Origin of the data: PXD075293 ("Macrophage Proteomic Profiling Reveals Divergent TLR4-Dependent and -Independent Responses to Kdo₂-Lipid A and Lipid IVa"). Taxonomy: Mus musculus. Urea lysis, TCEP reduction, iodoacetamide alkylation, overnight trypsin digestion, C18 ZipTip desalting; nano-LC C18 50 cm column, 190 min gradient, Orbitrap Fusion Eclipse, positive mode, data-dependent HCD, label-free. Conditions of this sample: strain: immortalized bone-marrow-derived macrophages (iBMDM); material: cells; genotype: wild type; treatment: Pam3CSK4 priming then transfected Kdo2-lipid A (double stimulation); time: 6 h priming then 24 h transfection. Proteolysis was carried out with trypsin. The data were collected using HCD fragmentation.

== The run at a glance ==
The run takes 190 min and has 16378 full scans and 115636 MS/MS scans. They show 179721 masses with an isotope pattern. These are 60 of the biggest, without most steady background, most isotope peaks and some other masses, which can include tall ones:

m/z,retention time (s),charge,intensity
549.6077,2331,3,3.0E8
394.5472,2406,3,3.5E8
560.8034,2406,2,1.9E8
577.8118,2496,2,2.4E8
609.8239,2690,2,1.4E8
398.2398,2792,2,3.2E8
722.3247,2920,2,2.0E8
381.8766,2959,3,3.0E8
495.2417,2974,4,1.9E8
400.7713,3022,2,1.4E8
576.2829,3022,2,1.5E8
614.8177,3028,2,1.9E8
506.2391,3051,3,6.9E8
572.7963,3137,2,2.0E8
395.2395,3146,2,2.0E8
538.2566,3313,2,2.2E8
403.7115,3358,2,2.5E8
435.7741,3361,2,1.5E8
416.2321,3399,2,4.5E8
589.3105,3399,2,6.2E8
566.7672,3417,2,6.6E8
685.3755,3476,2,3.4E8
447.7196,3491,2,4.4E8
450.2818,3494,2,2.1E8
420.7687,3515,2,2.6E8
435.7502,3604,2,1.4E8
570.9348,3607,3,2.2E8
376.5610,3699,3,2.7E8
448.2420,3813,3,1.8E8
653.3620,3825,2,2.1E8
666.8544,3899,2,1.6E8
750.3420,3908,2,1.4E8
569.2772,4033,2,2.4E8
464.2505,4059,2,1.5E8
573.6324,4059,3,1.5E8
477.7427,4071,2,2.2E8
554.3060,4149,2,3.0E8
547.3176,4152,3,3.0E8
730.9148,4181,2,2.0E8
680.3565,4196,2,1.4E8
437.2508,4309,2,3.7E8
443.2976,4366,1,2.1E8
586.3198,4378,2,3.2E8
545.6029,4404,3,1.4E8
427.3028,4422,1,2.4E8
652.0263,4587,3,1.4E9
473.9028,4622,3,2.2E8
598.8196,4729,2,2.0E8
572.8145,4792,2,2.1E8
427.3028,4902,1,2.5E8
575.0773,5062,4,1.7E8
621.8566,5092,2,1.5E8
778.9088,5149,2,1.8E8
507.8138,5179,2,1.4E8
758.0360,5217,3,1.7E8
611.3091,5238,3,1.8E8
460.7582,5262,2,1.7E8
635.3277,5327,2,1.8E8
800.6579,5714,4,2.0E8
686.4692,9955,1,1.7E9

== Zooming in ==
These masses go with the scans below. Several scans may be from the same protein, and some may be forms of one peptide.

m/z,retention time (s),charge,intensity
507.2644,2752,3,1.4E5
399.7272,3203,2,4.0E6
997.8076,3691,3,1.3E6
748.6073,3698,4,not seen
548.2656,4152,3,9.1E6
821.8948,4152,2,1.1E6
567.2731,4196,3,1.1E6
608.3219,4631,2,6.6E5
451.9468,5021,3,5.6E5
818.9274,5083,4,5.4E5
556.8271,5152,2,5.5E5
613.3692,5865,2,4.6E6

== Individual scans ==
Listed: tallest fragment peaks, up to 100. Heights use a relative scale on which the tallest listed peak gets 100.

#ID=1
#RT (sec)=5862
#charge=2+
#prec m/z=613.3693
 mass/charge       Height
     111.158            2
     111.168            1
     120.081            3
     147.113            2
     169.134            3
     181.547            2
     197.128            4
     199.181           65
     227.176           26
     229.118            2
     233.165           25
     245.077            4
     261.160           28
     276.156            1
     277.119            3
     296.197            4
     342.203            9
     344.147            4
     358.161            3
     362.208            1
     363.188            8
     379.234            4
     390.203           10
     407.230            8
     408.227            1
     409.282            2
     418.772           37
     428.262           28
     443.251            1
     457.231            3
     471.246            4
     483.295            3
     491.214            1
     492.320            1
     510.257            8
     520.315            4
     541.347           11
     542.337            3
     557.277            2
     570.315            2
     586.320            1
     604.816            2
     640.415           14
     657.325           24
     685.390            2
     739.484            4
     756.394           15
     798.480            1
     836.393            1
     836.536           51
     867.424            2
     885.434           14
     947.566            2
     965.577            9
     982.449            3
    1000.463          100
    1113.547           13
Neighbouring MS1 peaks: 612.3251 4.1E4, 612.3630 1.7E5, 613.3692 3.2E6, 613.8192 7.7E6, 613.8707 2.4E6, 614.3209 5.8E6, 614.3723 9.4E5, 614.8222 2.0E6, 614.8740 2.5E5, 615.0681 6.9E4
Peptide matches:
1. LFEPVVIPVGR, secure
Protein: Neutrophil cytosol factor 2 (Ncf2, O70145)
Peaks accounted for:
* 428.262 = y4
* 541.347 = y5
* 640.415 = y6
* 739.484 = y7
* 836.536 = y8
* 418.772 = y8++
* 965.577 = y9
* 483.295 = y9++
* 261.160 = b2
* 390.203 = b3
* 586.320 = b5
* 685.390 = b6
* 798.480 = b7
* 947.566 = y9-H2O
* 233.165 = a2
* 362.208 = a3
* 296.197 = int. PVV
* 409.282 = int. PVVI
* 120.081 = imm(F)
Looks chimeric with: LLDEVFFSEK, charge 2, m/z 613.82; its peaks: y1 147.113, b2 227.176, y2 276.156, b3 342.203, y3 363.188, b4 471.246, y4 510.257, b5 570.315, y5 657.325, y6 756.394, y7 885.434, y8 1000.463, y9 1113.547

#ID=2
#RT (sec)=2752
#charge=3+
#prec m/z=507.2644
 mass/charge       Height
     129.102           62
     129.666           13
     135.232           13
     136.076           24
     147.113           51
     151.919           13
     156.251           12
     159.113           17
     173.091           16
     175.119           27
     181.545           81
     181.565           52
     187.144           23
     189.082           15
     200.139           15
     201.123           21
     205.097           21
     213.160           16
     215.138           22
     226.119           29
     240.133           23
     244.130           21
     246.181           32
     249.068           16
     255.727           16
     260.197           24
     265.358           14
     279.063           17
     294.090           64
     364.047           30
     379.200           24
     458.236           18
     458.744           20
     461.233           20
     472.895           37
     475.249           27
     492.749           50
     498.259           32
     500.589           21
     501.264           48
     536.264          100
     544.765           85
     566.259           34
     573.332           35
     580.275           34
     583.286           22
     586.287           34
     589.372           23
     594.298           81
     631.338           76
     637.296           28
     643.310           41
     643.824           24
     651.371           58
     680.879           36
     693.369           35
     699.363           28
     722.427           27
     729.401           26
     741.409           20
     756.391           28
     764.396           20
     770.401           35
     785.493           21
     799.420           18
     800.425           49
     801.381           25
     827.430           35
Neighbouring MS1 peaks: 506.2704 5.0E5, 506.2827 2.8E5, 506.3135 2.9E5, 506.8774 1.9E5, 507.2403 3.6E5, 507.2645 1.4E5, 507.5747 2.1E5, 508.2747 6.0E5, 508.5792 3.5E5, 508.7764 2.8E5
Peptide matches:
1. KAE(+57.02)EQLALATNM(+15.99)K, outside chance
2. KAEE(+57.02)QLALATNM(+15.99)K, outside chance
These differ only in where the modification sits.
Protein: Neutrophil cytosol factor 2 (Ncf2, O70145), if the peptide is right
Peaks accounted for, taking the likeliest candidate:
* 147.113 = y1
* 580.275 = y5
* 693.369 = y6
* 764.396 = y7
* 200.139 = b2
* 643.310 = b5
* 756.391 = b6
* 827.430 = b7
* 129.102 = y1-H2O
* 501.264 = prec-H2O+++

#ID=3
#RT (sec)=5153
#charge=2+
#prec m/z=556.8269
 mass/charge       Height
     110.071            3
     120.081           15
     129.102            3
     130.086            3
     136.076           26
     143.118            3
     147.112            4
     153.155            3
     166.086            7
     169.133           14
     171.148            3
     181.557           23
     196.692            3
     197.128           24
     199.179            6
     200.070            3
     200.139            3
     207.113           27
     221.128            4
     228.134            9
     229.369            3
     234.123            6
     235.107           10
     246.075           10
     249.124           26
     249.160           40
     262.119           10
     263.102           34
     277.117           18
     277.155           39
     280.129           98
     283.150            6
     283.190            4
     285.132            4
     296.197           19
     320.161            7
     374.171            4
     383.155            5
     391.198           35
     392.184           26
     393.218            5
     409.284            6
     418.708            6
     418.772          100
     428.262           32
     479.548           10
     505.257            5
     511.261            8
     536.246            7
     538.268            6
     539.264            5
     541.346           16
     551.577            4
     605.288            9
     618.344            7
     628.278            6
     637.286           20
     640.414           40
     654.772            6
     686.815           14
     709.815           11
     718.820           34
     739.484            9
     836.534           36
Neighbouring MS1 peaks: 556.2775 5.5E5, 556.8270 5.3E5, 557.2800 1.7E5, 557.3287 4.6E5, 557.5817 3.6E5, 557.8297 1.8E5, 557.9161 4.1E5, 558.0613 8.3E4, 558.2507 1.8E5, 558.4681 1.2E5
Compared with scan 1, this peptide measures about 113.08 Da lighter. The peaks in common include scan 1's y4, y5, y6, y7, y8 and y8++. Shifted by that mass: scan 1's b3 to 277.117 (b2 here).
Peptide matches:
1. FEPVVIPVGR, secure
Protein: Neutrophil cytosol factor 2 (Ncf2, O70145)
Peaks accounted for:
* 428.262 = y4
* 541.346 = y5
* 640.414 = y6
* 739.484 = y7
* 836.534 = y8
* 418.772 = y8++
* 277.117 = b2
* 374.171 = b3
* 249.124 = a2
* 296.197 = int. PVV
* 409.284 = int. PVVI
* 120.081 = imm(F)

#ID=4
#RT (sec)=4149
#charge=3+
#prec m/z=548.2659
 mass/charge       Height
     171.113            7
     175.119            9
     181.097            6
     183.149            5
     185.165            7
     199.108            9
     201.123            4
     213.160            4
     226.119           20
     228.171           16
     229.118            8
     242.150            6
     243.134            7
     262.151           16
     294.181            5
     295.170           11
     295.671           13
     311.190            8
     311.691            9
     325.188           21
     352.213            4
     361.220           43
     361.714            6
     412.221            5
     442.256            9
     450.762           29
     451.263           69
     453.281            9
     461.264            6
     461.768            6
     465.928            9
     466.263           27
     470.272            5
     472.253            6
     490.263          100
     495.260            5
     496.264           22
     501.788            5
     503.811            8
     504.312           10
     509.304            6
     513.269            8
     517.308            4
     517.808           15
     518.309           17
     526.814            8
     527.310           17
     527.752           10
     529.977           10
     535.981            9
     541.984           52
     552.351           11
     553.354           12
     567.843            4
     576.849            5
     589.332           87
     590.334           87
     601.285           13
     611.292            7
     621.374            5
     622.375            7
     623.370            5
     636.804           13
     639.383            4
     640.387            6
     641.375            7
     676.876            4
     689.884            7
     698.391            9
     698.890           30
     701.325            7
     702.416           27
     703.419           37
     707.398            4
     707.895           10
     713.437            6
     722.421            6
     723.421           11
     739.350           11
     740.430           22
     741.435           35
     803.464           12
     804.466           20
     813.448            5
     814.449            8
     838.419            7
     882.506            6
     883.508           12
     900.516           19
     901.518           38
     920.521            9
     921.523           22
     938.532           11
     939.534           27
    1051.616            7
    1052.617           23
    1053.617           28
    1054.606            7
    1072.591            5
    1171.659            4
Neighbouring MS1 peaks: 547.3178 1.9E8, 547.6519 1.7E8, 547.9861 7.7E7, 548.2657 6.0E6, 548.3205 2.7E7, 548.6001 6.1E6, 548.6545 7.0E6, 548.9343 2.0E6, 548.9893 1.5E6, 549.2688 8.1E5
Peptide matches:
1. GALEAFSEVQDPHSR, probable
Protein: Neutrophil cytosol factor 2 (Ncf2, O70145)
Peaks accounted for:
* 175.119 = y1
* 262.151 = y2
* 496.264 = y4
* 611.292 = y5
* 739.350 = y6
* 838.419 = y7
* 527.752 = y9++
* 601.285 = y10++
* 636.804 = y11++
* 701.325 = y12++
* 242.150 = b3
Looks chimeric with: KVPQVSTPTLVEVSR, charge 3, m/z 547.32; its peaks: b2 228.171, y3 361.220, b4 453.281, y4 490.263, b5 552.351, y5 589.332, b6 639.383, y6 702.416, b7 740.430, y7 803.464, y8 900.516, b9 938.532, b10 1051.616

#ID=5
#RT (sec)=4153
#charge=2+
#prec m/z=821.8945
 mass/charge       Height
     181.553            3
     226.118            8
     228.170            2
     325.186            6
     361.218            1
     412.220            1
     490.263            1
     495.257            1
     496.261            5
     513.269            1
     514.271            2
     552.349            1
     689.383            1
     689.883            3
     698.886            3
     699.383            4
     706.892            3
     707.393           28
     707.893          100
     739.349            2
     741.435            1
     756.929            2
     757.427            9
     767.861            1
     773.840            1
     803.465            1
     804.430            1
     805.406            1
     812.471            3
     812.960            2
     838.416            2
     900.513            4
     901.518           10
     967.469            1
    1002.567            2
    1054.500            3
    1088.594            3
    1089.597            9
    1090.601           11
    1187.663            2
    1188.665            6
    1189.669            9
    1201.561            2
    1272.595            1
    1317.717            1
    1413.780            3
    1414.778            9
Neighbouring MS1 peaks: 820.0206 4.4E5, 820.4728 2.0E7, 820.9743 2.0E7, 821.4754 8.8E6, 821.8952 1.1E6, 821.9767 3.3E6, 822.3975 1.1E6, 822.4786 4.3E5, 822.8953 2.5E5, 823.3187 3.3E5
Same neutral mass as scan 4, at another charge and at about the same time. Recurring here: scan 4's y4, y6 and y7.
Peptide matches:
1. GALEAFSEVQDPHSR, probable
Protein: Neutrophil cytosol factor 2 (Ncf2, O70145)
Peaks accounted for:
* 496.261 = y4
* 739.349 = y6
* 838.416 = y7
* 967.469 = y8
* 1054.500 = y9
* 1201.561 = y10
* 1272.595 = y11
Looks chimeric with: KVPQVSTPTLVEVSR, charge 2, m/z 820.47; its peaks: b2 228.170, y3 361.218, y4 490.263, b5 552.349, y7 803.465, y8 900.513, y10 1088.594, y11 1187.663

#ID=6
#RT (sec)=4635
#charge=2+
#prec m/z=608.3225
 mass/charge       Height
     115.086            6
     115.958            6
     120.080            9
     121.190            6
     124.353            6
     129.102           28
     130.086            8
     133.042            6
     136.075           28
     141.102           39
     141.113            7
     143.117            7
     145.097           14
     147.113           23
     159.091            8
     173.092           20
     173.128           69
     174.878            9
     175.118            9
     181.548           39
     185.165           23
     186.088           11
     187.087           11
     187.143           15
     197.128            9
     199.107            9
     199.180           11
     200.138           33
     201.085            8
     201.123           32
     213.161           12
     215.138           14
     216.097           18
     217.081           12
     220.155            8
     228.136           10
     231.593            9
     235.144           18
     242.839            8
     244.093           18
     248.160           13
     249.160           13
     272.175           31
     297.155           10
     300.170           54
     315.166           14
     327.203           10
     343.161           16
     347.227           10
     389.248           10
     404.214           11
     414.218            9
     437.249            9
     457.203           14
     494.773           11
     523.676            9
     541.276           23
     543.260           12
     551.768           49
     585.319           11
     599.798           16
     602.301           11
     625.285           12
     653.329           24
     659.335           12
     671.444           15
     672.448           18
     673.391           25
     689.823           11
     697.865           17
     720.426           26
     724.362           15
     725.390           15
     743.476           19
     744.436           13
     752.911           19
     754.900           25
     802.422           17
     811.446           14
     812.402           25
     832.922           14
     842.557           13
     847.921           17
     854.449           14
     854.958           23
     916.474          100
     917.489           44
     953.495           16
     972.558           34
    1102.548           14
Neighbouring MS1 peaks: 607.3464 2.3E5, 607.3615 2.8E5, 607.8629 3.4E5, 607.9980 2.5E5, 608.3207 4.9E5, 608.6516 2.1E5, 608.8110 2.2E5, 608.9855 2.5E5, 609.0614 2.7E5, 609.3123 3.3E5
Peptide matches:
1. LWNEGVLAADK, secure
Protein: Neutrophil cytosol factor 2 (Ncf2, O70145)
Peaks accounted for:
* 147.113 = y1
* 404.214 = y4
* 673.391 = y7
* 802.422 = y8
* 916.474 = y9
* 1102.548 = y10
* 300.170 = b2
* 414.218 = b3
* 543.260 = b4
* 129.102 = y1-H2O
* 130.086 = y1-NH3
* 315.166 = y3-H2O
* 272.175 = a2
* 599.798 = prec-NH3++
* 159.091 = imm(W)

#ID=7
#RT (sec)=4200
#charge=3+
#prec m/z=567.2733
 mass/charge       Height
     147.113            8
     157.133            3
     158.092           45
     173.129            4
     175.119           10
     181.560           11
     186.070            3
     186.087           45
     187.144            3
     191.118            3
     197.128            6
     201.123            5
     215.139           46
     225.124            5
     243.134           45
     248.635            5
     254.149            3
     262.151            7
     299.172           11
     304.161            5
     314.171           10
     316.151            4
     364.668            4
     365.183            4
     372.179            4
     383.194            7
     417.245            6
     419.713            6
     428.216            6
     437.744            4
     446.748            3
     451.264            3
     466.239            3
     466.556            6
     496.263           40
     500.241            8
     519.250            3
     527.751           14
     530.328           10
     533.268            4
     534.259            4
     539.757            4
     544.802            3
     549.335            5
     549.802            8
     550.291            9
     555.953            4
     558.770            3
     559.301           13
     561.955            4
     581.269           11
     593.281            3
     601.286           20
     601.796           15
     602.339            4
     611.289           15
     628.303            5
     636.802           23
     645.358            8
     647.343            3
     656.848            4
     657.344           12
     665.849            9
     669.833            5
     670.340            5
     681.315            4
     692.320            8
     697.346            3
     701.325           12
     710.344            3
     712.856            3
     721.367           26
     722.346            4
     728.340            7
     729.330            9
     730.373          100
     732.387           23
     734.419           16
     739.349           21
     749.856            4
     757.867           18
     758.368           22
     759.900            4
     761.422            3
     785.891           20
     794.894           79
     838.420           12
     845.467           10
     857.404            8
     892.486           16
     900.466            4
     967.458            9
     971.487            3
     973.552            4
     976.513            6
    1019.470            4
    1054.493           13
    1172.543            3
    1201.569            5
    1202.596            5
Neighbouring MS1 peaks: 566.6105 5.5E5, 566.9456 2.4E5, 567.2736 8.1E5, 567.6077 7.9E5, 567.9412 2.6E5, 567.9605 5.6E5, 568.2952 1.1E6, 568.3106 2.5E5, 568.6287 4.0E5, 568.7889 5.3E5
Against scan 4, this peptide measures about 57.02 Da heavier. Recurring here: that scan's y4, y5, y6, y7, y9++, y10++, y11++ and y12++. Moved by the same mass: that scan's b3 to 299.172.
Peptide matches:
1. (+57.02)-GALEAFSEVQDPHSR, favoured
Protein: Neutrophil cytosol factor 2 (Ncf2, O70145), if the peptide is right
Peaks accounted for:
* 175.119 = y1
* 262.151 = y2
* 496.263 = y4
* 248.635 = y4++
* 611.289 = y5
* 739.349 = y6
* 838.420 = y7
* 419.713 = y7++
* 967.458 = y8
* 1054.493 = y9
* 527.751 = y9++
* 1201.569 = y10
* 601.286 = y10++
* 636.802 = y11++
* 701.325 = y12++
* 757.867 = y13++
* 186.087 = b2
* 299.172 = b3
* 428.216 = b4
* 593.281 = y5-H2O
* 692.320 = y12-H2O++
* 158.092 = a2
* 314.171 = int. ALE
* 316.151 = int. SEV
* 758.368 = y13++ 13C

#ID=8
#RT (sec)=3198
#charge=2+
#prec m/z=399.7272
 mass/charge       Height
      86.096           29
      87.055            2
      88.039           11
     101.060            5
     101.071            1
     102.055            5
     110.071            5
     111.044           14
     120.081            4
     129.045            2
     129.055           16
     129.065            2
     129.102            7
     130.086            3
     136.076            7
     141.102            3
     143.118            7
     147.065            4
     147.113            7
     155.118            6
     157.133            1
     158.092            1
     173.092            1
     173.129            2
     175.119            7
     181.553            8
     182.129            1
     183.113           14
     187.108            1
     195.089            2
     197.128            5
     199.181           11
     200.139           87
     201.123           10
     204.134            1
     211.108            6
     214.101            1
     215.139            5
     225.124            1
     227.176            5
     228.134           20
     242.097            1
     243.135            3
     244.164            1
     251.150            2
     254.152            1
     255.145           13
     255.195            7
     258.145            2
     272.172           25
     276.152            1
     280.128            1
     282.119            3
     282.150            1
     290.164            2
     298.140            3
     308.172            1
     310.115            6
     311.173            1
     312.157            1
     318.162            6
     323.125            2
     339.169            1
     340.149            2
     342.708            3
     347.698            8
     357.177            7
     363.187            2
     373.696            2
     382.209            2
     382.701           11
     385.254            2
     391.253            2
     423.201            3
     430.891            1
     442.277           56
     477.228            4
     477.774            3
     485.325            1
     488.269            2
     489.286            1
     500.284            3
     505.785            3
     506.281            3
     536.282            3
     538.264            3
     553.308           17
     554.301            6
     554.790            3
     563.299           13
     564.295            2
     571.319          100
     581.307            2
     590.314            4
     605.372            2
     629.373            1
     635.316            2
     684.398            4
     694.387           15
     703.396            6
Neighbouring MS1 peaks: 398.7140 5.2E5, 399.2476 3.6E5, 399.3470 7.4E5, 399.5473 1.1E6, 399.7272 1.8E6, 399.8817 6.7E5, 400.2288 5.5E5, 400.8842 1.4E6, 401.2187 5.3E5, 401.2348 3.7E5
Peptide matches:
1. NLEGIPR, secure
Protein: Neutrophil cytosol factor 2 (Ncf2, O70145)
Peaks accounted for:
* 175.119 = y1
* 272.172 = y2
* 385.254 = y3
* 442.277 = y4
* 571.319 = y5
* 684.398 = y6
* 342.708 = y6++
* 228.134 = b2
* 357.177 = b3
* 158.092 = y1-NH3
* 255.145 = y2-NH3
* 553.308 = y5-H2O
* 211.108 = b2-NH3
* 339.169 = b3-H2O
* 340.149 = b3-NH3
* 87.055 = a1
* 200.139 = a2
* 215.139 = int. LE-CO
* 225.124 = int. LE-H2O
* 243.135 = int. LE
* 86.096 = imm(L/I)
* 102.055 = imm(E)

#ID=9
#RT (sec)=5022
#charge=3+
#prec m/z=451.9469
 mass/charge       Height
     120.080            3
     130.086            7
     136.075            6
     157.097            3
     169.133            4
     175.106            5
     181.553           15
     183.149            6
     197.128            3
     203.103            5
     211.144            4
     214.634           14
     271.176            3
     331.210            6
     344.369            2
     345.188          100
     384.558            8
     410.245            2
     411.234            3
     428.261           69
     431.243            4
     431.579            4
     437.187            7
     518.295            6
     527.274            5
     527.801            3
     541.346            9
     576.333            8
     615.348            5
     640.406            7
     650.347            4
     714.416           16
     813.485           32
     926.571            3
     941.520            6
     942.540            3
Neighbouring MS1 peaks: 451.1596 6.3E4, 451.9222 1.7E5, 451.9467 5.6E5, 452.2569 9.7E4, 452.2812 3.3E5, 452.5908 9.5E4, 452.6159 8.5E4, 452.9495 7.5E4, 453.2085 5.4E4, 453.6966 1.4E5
Against scan 1, this peptide measures about 128.09 Da heavier. Recurring here: that scan's y4, y5 and y6. Shifted by that mass: scan 1's b3 to 518.295 (b4 here), b5 to 714.416 (b6 here), b6 to 813.485 (b7 here), b7 to 926.571 (b8 here).
Peptide matches:
1. KLFEPVVIPVGR, secure
Protein: Neutrophil cytosol factor 2 (Ncf2, O70145)
Peaks accounted for:
* 331.210 = y3
* 428.261 = y4
* 214.634 = y4++
* 541.346 = y5
* 271.176 = y5++
* 640.406 = y6
* 518.295 = b4
* 615.348 = b5
* 714.416 = b6
* 813.485 = b7
* 926.571 = b8
* 411.234 = y4-NH3
* 157.097 = int. VG
* 169.133 = int. PV-CO
* 183.149 = int. IP-CO
* 197.128 = int. PV
* 211.144 = int. IP
* 120.080 = imm(F)

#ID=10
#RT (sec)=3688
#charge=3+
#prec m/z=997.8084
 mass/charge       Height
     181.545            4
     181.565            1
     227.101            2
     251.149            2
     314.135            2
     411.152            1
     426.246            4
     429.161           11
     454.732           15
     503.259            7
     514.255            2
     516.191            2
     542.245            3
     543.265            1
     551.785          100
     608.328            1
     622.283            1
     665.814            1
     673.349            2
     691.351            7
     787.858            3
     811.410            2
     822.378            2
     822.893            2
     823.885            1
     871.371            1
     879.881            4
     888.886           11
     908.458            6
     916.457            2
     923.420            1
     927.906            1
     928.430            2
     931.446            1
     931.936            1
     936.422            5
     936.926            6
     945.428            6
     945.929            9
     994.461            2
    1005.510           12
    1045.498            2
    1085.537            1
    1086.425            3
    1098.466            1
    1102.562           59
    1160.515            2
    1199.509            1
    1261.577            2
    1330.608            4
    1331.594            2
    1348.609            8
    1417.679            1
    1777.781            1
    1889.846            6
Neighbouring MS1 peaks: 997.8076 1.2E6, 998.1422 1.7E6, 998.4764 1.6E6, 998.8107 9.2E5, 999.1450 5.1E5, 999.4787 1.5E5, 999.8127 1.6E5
Peptide matches:
1. IHPQSQPQEDTSPESDIPPPPNSSPPGR, secure
Protein: Neutrophil cytosol factor 2 (Ncf2, O70145)
Peaks accounted for:
* 426.246 = y4
* 811.410 = y8
* 908.458 = y9
* 454.732 = y9++
* 1005.510 = y10
* 503.259 = y10++
* 1102.562 = y11
* 551.785 = y11++
* 608.328 = y12++
* 251.149 = b2
* 691.351 = b6
* 916.457 = b8
* 1045.498 = b9
* 1261.577 = b11
* 1348.609 = b12
* 787.858 = b14++
* 888.886 = b16++
* 1889.846 = b17
* 945.428 = b17++
* 1085.537 = y11-NH3
* 514.255 = b9-H2O++
* 622.283 = b11-H2O++
* 1330.608 = b12-H2O
* 1331.594 = b12-NH3
* 879.881 = b16-H2O++
* 936.422 = b17-H2O++
* 227.101 = int. PE
* 314.135 = int. SPE
* 429.161 = int. PESD
* 542.245 = int. PESDI
* 936.926 = b17-H2O++ 13C
* 945.929 = b17++ 13C

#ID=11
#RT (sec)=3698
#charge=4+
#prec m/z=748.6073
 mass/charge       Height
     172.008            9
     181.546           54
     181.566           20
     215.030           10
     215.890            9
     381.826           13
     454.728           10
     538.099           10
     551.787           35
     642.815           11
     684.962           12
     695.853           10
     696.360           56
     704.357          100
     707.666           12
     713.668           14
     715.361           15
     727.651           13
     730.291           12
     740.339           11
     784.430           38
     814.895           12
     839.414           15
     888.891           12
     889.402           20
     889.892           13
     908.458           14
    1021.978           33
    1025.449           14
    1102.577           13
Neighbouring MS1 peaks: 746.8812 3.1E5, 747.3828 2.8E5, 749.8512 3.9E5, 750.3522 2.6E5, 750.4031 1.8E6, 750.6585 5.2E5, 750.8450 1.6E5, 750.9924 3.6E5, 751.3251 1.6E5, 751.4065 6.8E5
Same neutral mass as scan 10, in a different charge state and at about the same time. Shared peaks include scan 10's b16++, y9, y9++, y11 and y11++.
Peptide matches:
1. IHPQSQPQEDTSPESDIPPPPNSSPPGR, uncertain
Protein: Neutrophil cytosol factor 2 (Ncf2, O70145), if the peptide is right
Peaks accounted for:
* 908.458 = y9
* 454.728 = y9++
* 1102.577 = y11
* 551.787 = y11++
* 888.891 = b16++

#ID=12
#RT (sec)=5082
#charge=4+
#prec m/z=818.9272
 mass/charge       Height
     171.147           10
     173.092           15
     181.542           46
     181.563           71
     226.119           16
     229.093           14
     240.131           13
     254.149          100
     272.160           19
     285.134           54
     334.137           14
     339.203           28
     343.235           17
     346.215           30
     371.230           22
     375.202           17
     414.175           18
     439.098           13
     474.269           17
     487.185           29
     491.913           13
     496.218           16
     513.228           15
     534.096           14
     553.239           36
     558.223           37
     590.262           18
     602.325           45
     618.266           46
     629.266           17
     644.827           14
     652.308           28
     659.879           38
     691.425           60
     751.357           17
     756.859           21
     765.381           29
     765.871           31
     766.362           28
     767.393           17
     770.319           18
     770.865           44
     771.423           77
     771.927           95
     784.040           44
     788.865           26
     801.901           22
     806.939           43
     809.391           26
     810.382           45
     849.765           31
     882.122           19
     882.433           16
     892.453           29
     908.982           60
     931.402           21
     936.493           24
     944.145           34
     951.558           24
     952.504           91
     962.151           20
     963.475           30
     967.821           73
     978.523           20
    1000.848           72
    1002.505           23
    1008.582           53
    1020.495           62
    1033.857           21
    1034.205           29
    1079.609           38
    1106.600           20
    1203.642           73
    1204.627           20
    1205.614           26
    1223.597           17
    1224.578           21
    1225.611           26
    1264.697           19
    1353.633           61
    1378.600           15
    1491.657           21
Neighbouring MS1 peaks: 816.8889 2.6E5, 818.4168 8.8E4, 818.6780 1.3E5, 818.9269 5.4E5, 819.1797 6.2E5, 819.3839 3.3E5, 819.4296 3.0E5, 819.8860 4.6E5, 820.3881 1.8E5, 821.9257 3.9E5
Peptide matches:
1. ATVVASVVHQDNFSGFAPLQPQSAEPPPRPK with an M+1 precursor, probable
Protein: Neutrophil cytosol factor 2 (Ncf2, O70145)
Peaks accounted for:
* 691.425 = y6
* 346.215 = y6++
* 978.523 = y9
* 1106.600 = y10
* 1203.642 = y11
* 602.325 = y11++
* 771.423 = y14++
* 806.939 = y15++
* 908.982 = y17++
* 952.504 = y18++
* 882.122 = y24+++
* 944.145 = y26+++
* 967.821 = y27+++
* 1000.848 = y28+++
* 1033.857 = y29+++
* 173.092 = b2
* 272.160 = b3
* 371.230 = b4
* 254.149 = b3-H2O
* 343.235 = a4
* 339.203 = int. PLQ
* 513.228 = int. PQSAE
* 771.927 = y14++ 13C

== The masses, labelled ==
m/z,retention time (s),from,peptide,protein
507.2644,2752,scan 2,KAE(+57.02)EQLALATNM(+15.99)K (only a guess),"Ncf2, if the peptide is right"
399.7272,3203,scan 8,NLEGIPR,Ncf2
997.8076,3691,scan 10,IHPQSQPQEDTSPESDIPPPPNSSPPGR,Ncf2
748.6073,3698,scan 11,IHPQSQPQEDTSPESDIPPPPNSSPPGR (uncertain),"Ncf2, if the peptide is right"
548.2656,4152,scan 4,GALEAFSEVQDPHSR,Ncf2
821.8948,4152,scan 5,GALEAFSEVQDPHSR,Ncf2
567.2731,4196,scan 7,(+57.02)-GALEAFSEVQDPHSR (uncertain),"Ncf2, if the peptide is right"
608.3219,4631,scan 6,LWNEGVLAADK,Ncf2
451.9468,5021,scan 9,KLFEPVVIPVGR,Ncf2
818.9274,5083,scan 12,ATVVASVVHQDNFSGFAPLQPQSAEPPPRPK with an M+1 precursor,Ncf2
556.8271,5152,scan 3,FEPVVIPVGR,Ncf2
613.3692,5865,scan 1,LFEPVVIPVGR,Ncf2

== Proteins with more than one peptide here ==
- Scans 1, 3, 4, 5, 6, 8, 9, 10 and 12: 8 peptides of Neutrophil cytosol factor 2 (Ncf2, O70145). These scans cover residues 9-19, 24-38, 170-181, 202-232, 301-328 and 517-523 of its 525 residues. Scans 2, 7 and 11 may belong here too.